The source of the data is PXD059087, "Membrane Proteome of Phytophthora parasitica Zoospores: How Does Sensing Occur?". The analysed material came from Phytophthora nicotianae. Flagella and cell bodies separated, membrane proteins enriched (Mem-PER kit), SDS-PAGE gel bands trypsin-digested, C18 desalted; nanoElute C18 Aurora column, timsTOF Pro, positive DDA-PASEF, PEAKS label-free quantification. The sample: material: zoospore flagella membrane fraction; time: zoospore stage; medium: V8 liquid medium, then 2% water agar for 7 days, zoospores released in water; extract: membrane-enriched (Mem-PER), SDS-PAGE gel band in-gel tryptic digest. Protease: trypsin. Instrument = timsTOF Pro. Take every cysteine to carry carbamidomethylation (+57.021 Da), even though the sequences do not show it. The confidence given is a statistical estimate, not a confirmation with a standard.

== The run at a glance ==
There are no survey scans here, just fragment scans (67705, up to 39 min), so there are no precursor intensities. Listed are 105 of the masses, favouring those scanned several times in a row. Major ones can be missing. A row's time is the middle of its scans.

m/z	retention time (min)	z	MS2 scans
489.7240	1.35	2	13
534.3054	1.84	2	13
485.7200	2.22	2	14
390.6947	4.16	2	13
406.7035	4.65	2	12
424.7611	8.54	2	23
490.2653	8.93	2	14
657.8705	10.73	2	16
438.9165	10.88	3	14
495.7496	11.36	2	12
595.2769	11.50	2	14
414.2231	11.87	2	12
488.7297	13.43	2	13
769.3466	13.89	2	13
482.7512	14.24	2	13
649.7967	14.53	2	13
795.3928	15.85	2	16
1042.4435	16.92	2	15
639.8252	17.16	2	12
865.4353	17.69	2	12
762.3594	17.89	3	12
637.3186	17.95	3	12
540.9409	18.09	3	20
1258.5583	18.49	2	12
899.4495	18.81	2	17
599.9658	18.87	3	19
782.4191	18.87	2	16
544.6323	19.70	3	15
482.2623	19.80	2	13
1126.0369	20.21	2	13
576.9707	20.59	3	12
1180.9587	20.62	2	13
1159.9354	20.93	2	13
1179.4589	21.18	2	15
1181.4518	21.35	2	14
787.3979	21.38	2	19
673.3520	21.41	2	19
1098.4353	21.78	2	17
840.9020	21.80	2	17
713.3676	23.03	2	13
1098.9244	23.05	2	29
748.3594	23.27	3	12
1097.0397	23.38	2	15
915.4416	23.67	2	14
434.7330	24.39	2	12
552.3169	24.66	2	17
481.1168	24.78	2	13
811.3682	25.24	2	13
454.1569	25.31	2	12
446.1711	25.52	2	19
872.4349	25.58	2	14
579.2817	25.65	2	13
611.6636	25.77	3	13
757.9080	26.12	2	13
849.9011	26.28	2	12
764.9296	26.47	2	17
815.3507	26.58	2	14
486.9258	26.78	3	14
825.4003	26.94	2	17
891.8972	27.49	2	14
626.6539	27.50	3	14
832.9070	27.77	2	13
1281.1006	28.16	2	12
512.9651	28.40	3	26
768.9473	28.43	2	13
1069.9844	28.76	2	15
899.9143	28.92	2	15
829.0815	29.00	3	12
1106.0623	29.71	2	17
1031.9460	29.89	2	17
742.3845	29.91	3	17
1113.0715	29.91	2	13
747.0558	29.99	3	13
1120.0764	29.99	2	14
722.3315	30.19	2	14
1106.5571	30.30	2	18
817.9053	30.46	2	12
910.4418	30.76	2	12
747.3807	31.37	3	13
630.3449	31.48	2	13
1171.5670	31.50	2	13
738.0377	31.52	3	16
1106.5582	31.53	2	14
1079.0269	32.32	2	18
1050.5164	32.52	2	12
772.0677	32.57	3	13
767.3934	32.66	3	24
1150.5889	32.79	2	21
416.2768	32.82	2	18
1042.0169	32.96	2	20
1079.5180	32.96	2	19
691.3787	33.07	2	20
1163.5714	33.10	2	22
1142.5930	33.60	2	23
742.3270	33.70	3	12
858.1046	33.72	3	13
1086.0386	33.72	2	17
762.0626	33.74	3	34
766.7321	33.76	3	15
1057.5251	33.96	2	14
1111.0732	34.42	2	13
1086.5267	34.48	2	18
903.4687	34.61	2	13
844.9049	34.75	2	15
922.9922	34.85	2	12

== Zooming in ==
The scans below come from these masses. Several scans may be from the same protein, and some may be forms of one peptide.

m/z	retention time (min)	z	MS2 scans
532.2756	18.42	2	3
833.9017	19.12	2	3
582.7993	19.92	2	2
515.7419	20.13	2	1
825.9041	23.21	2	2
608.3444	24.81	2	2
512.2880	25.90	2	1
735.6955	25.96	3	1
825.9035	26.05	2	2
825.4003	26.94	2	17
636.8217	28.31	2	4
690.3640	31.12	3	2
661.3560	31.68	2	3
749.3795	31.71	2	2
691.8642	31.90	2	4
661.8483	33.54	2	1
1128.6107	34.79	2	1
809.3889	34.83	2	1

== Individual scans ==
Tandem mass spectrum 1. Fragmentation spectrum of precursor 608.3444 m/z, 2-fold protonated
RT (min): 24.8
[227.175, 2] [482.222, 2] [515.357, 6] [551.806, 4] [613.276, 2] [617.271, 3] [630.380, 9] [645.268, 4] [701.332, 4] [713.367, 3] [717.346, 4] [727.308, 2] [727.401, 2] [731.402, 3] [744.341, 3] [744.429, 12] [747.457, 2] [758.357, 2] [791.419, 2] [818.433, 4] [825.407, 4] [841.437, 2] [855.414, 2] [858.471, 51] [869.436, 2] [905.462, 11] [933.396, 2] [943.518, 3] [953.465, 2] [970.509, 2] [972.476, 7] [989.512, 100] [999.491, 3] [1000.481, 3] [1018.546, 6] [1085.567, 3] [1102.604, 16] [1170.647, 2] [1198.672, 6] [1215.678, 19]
Fragment assignments:
y5	515.36
y6	630.38
y7	744.43
y8	858.47
y9	989.51
y10	1102.60
y10^2+	551.81
b2	227.18
b6	701.33
b7	758.36
b9	970.51
y7-17	727.40
y8-17	841.44
y9-17	972.48
y10-17	1085.57
p	1215.68
Peptide: ILMNNDGIVVK
Est. probability: 99%

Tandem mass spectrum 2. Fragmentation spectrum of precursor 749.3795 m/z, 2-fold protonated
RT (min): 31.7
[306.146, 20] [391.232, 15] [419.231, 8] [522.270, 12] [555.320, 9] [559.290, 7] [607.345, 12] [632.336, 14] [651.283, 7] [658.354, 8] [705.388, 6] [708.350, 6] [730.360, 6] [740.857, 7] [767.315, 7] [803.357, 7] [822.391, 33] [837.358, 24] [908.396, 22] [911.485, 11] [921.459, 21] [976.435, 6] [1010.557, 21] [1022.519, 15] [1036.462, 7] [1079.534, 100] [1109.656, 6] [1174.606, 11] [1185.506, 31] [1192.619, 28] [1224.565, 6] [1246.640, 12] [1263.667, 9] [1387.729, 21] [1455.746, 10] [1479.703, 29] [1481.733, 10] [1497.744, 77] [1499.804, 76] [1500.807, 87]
Fragment assignments:
y5	522.27
y6	708.35
y7	822.39
y8	921.46
y9	1022.52
y10	1079.53
y11	1192.62
y12	1263.67
y12^2+	632.34
b3	306.15
b4	419.23
y11-18	1174.61
y12-17	1246.64
b6-18	559.29
b7-18	658.35
Peptide: YAAIGTVNWGNFGK
Est. probability: 99%

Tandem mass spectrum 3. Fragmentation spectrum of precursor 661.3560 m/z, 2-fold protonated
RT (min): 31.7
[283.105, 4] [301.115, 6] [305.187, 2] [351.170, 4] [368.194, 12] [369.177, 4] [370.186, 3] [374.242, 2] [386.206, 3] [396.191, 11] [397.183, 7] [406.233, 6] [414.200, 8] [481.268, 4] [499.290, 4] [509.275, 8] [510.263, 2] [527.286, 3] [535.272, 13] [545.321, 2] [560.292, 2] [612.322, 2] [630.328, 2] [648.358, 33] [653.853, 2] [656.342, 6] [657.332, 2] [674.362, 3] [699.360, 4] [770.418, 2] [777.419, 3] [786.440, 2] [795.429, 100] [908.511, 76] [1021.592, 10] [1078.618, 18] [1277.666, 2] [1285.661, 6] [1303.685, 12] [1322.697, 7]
Fragment assignments:
y3	305.19
y4	406.23
y5	535.27
y6	648.36
y7	795.43
y8	908.51
y9	1021.59
y10	1078.62
b3	301.12
b4	414.20
b5	527.29
b6	674.36
y7-18	777.42
b3-18	283.11
b4-18	396.19
b5-18	509.28
b5-17	510.26
b6-18	656.34
b6-17	657.33
b7-17	770.42
a4	386.21
a5	499.29
int. LIF	374.24
Peptide: ENGLIFLETSAK
Est. probability: 99%

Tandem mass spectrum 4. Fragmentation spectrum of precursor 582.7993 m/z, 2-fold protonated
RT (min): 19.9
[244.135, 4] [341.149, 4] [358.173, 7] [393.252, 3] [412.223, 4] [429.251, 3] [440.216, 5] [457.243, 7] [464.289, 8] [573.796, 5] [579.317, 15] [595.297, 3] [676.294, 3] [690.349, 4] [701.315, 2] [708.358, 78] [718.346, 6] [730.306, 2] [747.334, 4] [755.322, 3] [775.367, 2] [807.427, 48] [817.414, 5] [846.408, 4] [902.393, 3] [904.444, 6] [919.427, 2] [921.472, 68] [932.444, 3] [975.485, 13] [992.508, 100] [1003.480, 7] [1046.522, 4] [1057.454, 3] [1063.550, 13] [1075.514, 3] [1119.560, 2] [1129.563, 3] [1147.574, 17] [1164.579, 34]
Fragment assignments:
y3	393.25
y4	464.29
y5	579.32
y6	708.36
y7	807.43
y8	921.47
y9	992.51
y10	1063.55
b4	358.17
b5	457.24
b7	701.32
b9	919.43
y6-18	690.35
y8-17	904.44
y9-17	975.49
y10-17	1046.52
b4-17	341.15
b5-17	440.22
b8-17	755.32
b9-17	902.39
a5	429.25
p-18^2+	573.80
Peptide: TAANVEDAFVK
Est. probability: 99%

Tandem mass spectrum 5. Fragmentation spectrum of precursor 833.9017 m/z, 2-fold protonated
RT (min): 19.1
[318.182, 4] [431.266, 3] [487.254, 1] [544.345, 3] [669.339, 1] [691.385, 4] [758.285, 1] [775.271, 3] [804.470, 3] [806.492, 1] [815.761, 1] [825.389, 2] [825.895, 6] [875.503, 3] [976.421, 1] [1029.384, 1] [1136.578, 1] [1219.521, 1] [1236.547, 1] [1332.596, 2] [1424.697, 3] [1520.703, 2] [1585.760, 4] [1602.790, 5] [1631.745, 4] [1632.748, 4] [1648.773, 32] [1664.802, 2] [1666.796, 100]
Fragment assignments:
y3	318.18
y4	431.27
y5	544.35
y6	691.39
y7	804.47
y8	875.50
y10	1136.58
y12^2+	669.34
y13	1424.70
b9	976.42
b11	1236.55
b14	1520.70
b7-17	775.27
b11-17	1219.52
b12-17	1332.60
p-17^2+	825.39
p	1666.80
Peptide: QNSNSNM(ox)AIM(ox)LIGNK
Est. probability: 99%

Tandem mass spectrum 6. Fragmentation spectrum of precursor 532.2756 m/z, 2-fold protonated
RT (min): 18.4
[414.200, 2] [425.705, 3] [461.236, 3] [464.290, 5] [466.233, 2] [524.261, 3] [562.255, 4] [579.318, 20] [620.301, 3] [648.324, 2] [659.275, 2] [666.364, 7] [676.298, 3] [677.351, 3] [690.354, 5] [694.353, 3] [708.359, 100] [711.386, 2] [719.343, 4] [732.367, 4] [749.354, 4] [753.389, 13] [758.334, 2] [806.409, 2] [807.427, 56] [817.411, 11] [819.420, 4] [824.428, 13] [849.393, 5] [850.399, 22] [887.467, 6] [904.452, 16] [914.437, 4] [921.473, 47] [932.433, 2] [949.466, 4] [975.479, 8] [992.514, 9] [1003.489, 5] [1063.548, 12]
Relative to scan 4, the neutral mass is about 101.05 Da lighter. Recurring here: scan 4's y4, y5, y6, y7, y8 and y9.
Fragment assignments:
y4	464.29
y5	579.32
y6	708.36
y7	807.43
y8	921.47
y8^2+	461.24
y9	992.51
y6-18	690.35
y8-17	904.45
y9-17	975.48
p	1063.55
int. ANVE	414.20
Peptide: AANVEDAFVK
Est. probability: 99%

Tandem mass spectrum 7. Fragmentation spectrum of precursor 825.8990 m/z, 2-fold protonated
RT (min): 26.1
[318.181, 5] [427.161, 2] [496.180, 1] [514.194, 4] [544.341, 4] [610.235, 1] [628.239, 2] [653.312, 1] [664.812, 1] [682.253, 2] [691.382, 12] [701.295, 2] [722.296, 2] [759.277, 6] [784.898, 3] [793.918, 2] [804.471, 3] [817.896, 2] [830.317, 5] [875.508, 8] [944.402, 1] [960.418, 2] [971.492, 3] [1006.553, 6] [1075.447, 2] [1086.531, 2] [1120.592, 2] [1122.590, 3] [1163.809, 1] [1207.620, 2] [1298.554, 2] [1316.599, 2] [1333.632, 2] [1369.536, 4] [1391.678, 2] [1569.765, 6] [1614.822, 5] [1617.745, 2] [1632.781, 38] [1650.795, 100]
Compared with scan 5, the neutral mass is about 16.01 Da lighter. Recurring here: scan 5's y3, y5, y6, y7 and y8. Shifted by that mass: that scan's b9 to 960.42, y10 to 1120.59.
Fragment assignments:
y3	318.18
y5	544.34
y6	691.38
y7	804.47
y8	875.51
y9	1006.55
y10	1120.59
y11	1207.62
b9	960.42
b12	1333.63
y13-17	1391.68
b4-17	427.16
b5-17	514.19
b6-17	628.24
b7-17	759.28
b8-17	830.32
b12-17	1316.60
p	1650.80
Peptide: QNSNSNMAIM(ox)LIGNK
Est. probability: 99%

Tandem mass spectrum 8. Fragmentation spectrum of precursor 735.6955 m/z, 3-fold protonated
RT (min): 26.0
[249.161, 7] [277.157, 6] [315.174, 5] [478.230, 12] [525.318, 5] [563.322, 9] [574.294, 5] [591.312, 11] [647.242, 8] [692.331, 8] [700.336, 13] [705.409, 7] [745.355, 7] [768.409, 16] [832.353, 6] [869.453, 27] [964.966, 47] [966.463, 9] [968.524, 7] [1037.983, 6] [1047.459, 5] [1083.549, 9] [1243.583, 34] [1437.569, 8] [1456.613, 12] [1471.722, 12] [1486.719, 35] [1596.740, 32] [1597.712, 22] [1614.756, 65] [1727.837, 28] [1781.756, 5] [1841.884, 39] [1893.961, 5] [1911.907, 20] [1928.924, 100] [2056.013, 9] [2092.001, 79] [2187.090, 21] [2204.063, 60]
Fragment assignments:
y5	525.32
y7	768.41
y8	869.45
y9	968.52
y10	1083.55
y11	1243.58
y13^2+	700.34
y14	1486.72
y15	1614.76
y16	1727.84
y17	1841.88
y18	1928.92
y18^2+	964.97
y19	2092.00
b2	277.16
b4	478.23
b5	591.31
y15-18	1596.74
y15-17	1597.71
y18-17	1911.91
y19-17^2+	1037.98
b5-17	574.29
a2	249.16
a5	563.32
Peptide: IYSNIQSGVCDVTNEAHGIK
Est. probability: 99%

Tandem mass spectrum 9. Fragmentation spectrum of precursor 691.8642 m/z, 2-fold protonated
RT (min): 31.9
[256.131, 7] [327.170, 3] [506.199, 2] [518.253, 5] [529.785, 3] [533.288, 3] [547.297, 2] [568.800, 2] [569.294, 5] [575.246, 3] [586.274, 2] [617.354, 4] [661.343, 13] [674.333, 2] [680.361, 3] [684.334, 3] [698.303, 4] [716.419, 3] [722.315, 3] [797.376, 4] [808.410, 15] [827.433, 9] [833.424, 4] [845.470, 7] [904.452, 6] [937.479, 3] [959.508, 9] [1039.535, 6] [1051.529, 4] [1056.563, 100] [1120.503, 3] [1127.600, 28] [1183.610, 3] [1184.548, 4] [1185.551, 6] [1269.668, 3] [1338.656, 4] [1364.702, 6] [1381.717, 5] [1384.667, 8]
Fragment assignments:
y5	617.35
y6	716.42
y7	845.47
y8	959.51
y9	1056.56
y10	1127.60
y12	1269.67
b3	256.13
b4	327.17
y9-17	1039.54
int. PNEVEE	698.30
Peptide: (ac)-AAAAPNEVEEVIK
Est. probability: 99%

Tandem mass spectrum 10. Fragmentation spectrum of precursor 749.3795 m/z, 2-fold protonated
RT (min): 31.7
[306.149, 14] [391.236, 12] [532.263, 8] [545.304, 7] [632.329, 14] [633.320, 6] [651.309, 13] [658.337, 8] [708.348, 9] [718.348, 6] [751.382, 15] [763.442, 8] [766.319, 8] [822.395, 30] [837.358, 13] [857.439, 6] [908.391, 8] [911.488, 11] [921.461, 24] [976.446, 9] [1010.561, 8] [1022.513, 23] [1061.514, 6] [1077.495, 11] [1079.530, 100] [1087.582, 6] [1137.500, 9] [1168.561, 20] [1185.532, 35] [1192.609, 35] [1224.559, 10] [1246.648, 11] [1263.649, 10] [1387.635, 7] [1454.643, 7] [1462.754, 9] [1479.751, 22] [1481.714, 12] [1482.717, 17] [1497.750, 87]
The same precursor as scan 2 and at about the same time. The peaks in common include that scan's y6, y7, y8, y9, y10, y11, y12 and y12^2+.
Fragment assignments:
y6	708.35
y7	822.40
y8	921.46
y9	1022.51
y10	1079.53
y11	1192.61
y12	1263.65
y12^2+	632.33
b3	306.15
y10-18	1061.51
p	1497.75
Peptide: YAAIGTVNWGNFGK
Est. probability: 99%

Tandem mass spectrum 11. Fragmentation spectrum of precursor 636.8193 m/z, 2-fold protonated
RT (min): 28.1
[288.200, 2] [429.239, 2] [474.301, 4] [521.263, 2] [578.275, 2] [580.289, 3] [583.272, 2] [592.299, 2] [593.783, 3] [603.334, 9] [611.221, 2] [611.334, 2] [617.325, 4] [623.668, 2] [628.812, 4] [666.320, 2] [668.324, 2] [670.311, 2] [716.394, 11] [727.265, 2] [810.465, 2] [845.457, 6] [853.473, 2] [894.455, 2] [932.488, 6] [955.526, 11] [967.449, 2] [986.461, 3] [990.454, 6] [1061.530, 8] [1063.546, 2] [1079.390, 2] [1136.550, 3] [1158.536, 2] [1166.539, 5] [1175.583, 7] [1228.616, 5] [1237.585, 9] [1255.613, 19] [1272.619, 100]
Fragment assignments:
y2	288.20
y4	603.33
y6	845.46
y7	932.49
y8	1061.53
y9	1175.58
b6	670.31
y9-17	1158.54
Peptide: PNESEIEWLR
Est. probability: 99%

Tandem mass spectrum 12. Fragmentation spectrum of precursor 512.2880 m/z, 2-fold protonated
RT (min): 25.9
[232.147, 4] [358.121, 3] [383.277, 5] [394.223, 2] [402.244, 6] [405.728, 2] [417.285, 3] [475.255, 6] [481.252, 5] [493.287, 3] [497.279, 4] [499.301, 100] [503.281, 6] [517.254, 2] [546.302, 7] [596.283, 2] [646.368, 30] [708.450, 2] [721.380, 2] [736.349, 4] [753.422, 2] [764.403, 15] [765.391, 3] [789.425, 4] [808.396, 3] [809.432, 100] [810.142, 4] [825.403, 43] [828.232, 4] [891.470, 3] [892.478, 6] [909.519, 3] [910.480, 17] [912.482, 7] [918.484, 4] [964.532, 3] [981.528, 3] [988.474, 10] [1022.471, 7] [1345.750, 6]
Fragment assignments:
y4	402.24
y5	499.30
y6	646.37
y7	809.43
y8	910.48
y8-18	892.48
p-18^2+	503.28
Peptide: LTYFPVAGR
Est. probability: 99%

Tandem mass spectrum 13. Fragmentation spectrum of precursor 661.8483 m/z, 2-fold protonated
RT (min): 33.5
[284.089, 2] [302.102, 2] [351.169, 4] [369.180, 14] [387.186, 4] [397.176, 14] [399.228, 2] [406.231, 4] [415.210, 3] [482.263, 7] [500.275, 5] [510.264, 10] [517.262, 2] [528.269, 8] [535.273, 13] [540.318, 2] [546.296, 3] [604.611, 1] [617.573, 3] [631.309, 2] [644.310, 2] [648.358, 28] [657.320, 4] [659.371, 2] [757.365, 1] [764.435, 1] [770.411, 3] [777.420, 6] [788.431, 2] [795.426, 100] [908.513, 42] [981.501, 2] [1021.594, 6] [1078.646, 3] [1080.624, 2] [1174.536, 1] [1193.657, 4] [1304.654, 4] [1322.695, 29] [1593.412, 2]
Against scan 3, the neutral mass is about 0.98 Da heavier. Shared peaks include that scan's y4, y5, y6, y7, y8 and y9. Shifted by that mass: that scan's b3 to 302.10, b5 to 528.27.
Fragment assignments:
y4	406.23
y5	535.27
y6	648.36
y7	795.43
y8	908.51
y9	1021.59
y11	1193.66
b3	302.10
b5	528.27
b7	788.43
y5-18	517.26
y7-18	777.42
b3-18	284.09
b4-18	397.18
b5-18	510.26
b6-18	657.32
b7-18	770.41
a5	500.28
p	1322.70
int. N(deam)GLI	399.23
Peptide: EN(deam)GLIFLETSAK
Est. probability: 98%

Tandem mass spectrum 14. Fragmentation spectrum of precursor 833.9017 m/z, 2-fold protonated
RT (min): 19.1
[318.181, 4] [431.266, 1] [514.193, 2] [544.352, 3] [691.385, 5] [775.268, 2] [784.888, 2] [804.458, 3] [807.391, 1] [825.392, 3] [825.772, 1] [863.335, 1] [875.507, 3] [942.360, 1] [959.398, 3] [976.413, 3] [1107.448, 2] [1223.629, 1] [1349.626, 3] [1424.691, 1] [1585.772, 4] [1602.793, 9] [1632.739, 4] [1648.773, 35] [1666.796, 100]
The same precursor as scan 5 and at about the same time. Shared peaks include scan 5's b9, y3, y4, y5, y6, y7, y8 and y13.
Fragment assignments:
y3	318.18
y4	431.27
y5	544.35
y6	691.39
y7	804.46
y8	875.51
y11	1223.63
y13	1424.69
b8	863.34
b9	976.41
b12	1349.63
b5-17	514.19
b7-17	775.27
b9-17	959.40
p-17^2+	825.39
p	1666.80
Peptide: QNSNSNM(ox)AIM(ox)LIGNK
Est. probability: 99%

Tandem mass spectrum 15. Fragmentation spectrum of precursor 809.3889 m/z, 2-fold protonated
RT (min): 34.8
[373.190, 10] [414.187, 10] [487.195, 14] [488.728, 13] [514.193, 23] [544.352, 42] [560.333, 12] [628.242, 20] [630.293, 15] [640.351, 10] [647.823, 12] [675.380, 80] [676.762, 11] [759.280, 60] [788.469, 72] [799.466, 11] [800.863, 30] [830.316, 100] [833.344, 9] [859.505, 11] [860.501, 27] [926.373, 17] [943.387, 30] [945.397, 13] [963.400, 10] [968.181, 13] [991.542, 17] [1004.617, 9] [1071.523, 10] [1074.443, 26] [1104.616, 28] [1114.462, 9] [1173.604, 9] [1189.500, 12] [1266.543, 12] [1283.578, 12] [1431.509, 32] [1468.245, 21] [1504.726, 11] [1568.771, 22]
Fragment assignments:
y5	544.35
y6	675.38
y7	788.47
y8	859.51
y10	1104.62
b5	514.19
b6	628.24
b7	759.28
b8	830.32
b9	943.39
b10	1074.44
y11-18	1173.60
b9-17	926.37
b12-17	1283.58
p-17^2+	800.86
Peptide: (pyro)-QNSNSNMAIMLIGNK
Est. probability: 90%

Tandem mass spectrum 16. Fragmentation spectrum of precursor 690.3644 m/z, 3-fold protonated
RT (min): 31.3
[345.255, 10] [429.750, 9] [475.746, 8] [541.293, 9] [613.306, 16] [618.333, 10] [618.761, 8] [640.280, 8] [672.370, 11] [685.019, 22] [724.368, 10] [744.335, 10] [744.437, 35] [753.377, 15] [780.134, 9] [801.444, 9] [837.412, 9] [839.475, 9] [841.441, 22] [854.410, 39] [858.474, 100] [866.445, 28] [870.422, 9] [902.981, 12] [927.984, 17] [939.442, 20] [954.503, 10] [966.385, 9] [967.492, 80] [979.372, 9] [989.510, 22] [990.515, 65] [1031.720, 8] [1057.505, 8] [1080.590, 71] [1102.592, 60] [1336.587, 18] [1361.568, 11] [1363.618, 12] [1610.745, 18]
Relative to scan 1, the neutral mass is about 853.40 Da heavier. The peaks in common include scan 1's y7, y8, y9 and y10. Shifted by that mass: that scan's b2 to 1080.59 (b10 here).
Fragment assignments:
y3	345.26
y7	744.44
y8	858.47
y9	989.51
y10	1102.59
b8	854.41
b9	967.49
b10	1080.59
y8-17	841.44
y16-17^2+	870.42
b9-17^2+	475.75
Peptide: SKPGFSSYILMNNDGIVVK
Est. probability: 90%

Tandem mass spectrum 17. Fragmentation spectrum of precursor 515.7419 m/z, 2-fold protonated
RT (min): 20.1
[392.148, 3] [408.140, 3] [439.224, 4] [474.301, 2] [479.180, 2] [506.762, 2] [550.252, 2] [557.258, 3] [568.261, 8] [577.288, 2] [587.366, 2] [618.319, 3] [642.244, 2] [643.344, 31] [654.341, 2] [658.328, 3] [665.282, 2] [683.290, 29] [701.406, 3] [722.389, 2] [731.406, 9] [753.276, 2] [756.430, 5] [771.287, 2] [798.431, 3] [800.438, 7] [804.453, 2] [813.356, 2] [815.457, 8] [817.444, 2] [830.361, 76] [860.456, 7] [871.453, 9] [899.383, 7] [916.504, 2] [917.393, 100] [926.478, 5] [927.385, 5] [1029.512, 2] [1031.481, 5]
Fragment assignments:
y3	439.22
y4	568.26
y5	683.29
y6	830.36
y7	917.39
y4-18	550.25
y5-18	665.28
y7-18	899.38
int. FDE	392.15
int. DEY	408.14
int. SFDE	479.18
Peptide: LSFDEYEK
Est. probability: 99%

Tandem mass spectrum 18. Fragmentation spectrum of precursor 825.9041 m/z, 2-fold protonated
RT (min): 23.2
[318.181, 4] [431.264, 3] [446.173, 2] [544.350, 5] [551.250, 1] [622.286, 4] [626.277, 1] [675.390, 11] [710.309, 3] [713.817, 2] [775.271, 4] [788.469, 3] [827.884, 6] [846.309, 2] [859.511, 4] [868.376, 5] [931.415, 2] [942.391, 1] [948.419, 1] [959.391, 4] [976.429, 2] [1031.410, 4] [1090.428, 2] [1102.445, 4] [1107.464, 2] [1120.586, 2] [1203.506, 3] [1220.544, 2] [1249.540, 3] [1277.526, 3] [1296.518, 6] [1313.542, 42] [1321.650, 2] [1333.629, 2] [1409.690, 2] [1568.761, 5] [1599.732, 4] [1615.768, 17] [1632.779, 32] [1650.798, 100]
The same precursor as scan 7, but 3 min earlier. A modification may sit on another residue here, which would move the fragments between the two sites. Shared peaks include scan 7's b12, y3, y5 and y10.
Fragment assignments:
y3	318.18
y4	431.26
y5	544.35
y6	675.39
y7	788.47
y8	859.51
y10	1120.59
y12	1321.65
b9	976.43
b10	1107.46
b11	1220.54
b12	1333.63
b7-17	775.27
b8-17	846.31
b9-17	959.39
b10-17	1090.43
b11-17	1203.51
a9	948.42
p	1650.80
Peptide: QNSNSNM(ox)AIMLIGNK
Est. probability: 99%

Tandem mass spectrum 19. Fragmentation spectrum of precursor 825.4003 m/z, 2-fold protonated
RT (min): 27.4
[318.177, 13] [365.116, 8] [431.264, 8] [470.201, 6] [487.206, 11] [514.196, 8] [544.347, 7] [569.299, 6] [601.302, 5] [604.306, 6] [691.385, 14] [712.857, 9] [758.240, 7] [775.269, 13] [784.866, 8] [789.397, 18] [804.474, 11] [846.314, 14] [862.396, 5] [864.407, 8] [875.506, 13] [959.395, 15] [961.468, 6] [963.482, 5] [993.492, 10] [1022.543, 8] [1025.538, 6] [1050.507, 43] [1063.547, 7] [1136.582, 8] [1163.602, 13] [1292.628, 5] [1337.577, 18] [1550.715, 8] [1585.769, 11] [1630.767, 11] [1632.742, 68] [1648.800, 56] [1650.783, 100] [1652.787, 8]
Compared with scan 7, the neutral mass is about 1.00 Da lighter. The peaks in common include that scan's y3, y5, y6, y7 and y8.
Fragment assignments:
y3	318.18
y4	431.26
y5	544.35
y6	691.39
y7	804.47
y8	875.51
y9	1022.54
y10	1136.58
y13^2+	712.86
b5	514.20
b7	775.27
b8	846.31
b9	959.40
b7-17	758.24
Peptide: (pyro)-QNSNSNM(ox)AIM(ox)LIGNK
Est. probability: 90%
Probably co-isolated: EVEEIGGFGQMTQPK (2+), giving b4 487.21, y7 789.40, y9 993.49, y10 1050.51, y11 1163.60

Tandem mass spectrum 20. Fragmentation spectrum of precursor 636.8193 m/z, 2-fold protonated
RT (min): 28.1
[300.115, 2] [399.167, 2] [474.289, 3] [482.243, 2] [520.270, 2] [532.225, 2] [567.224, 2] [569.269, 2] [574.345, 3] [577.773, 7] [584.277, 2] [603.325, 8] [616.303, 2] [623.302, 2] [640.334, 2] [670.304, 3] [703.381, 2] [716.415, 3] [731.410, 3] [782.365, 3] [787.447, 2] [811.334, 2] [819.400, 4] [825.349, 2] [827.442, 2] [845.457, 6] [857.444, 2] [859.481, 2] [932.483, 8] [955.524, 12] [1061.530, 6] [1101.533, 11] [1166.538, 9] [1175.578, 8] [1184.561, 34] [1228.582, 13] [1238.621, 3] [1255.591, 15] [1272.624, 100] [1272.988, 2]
The same precursor as scan 11 and at about the same time. Recurring here: that scan's b6, y4, y6, y7, y8 and y9.
Fragment assignments:
y3	474.29
y4	603.33
y5	716.42
y6	845.46
y7	932.48
y8	1061.53
y9	1175.58
b6	670.30
y6-18	827.44
p	1272.62
Peptide: PNESEIEWLR
Est. probability: 99%

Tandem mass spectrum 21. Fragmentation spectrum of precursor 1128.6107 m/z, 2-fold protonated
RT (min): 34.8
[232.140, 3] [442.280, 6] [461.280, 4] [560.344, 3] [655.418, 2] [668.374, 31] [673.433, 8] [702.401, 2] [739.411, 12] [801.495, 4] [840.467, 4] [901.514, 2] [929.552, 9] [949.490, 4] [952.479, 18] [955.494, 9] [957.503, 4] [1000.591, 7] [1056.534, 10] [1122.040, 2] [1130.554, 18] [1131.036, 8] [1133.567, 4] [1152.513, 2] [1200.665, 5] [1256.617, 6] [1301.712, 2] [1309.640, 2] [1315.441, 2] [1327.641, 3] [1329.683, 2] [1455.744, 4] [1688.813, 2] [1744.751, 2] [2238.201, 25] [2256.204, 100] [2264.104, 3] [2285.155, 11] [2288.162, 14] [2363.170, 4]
Fragment assignments:
y2	232.14
y4	442.28
y6	668.37
y7	739.41
y8	840.47
y9	955.49
y10	1056.53
y12	1256.62
y13	1327.64
b4	461.28
b5	560.34
b6	673.43
b7	801.50
b8	929.55
b9	1000.59
b11	1200.67
b12	1301.71
y13-18	1309.64
b6-18	655.42
p	2256.20
Peptide: FTIVVLQQAEATDTAPEPIGR
Est. probability: 99%

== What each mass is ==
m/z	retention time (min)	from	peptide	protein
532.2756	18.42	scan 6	AANVEDAFVK	GTP-binding protein YPTC4 (W2LHE8)
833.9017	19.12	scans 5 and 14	QNSNSNM(ox)AIM(ox)LIGNK	GTP-binding protein YPTC4 (W2LHE8)
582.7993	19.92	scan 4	TAANVEDAFVK	GTP-binding protein YPTC4 (W2LHE8)
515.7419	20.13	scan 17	LSFDEYEK	Glutathione S-transferase (W2ICE1)
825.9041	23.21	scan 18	QNSNSNM(ox)AIMLIGNK	GTP-binding protein YPTC4 (W2LHE8)
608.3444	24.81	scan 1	ILMNNDGIVVK	Roadblock/LAMTOR2 domain-containing protein (W2P021)
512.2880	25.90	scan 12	LTYFPVAGR	Glutathione S-transferase (W2ICE1)
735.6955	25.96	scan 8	IYSNIQSGVCDVTNEAHGIK	GTP-binding protein YPTC4 (W2LHE8)
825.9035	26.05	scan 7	QNSNSNMAIM(ox)LIGNK	GTP-binding protein YPTC4 (W2LHE8)
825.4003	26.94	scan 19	(pyro)-QNSNSNM(ox)AIM(ox)LIGNK	GTP-binding protein YPTC4 (W2LHE8)
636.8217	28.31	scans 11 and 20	PNESEIEWLR	Roadblock/LAMTOR2 domain-containing protein (W2P021)
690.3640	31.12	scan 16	SKPGFSSYILMNNDGIVVK	Roadblock/LAMTOR2 domain-containing protein (W2P021)
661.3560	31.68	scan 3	ENGLIFLETSAK	GTP-binding protein YPTC4 (W2LHE8)
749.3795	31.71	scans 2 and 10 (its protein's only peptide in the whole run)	YAAIGTVNWGNFGK	Transmembrane protein (A0A0W8D7X2) (rests on one peptide)
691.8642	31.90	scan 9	(ac)-AAAAPNEVEEVIK	Roadblock/LAMTOR2 domain-containing protein (W2P021)
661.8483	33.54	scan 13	EN(deam)GLIFLETSAK	GTP-binding protein YPTC4 (W2LHE8)
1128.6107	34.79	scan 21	FTIVVLQQAEATDTAPEPIGR	Roadblock/LAMTOR2 domain-containing protein (W2P021)
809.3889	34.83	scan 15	(pyro)-QNSNSNMAIMLIGNK	GTP-binding protein YPTC4 (W2LHE8)

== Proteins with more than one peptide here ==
- Scans 1, 9, 11, 16, 20 and 21: 5 peptides of Roadblock/LAMTOR2 domain-containing protein (L914_02474, W2P021). These scans cover residues 2-14, 18-36, 70-79 and 95-115 of its 135 residues.
- Scans 3, 4, 5, 6, 7, 8, 13, 14, 15, 18 and 19: 5 peptides of GTP-binding protein YPTC4 (AM587_10014329, W2LHE8). These scans cover residues 106-120, 140-162 and 167-186 of its 210 residues.
- Scans 12 and 17: 2 peptides of Glutathione S-transferase (L916_15955, W2ICE1). These scans cover residues 246-254 and 274-281 of its 462 residues.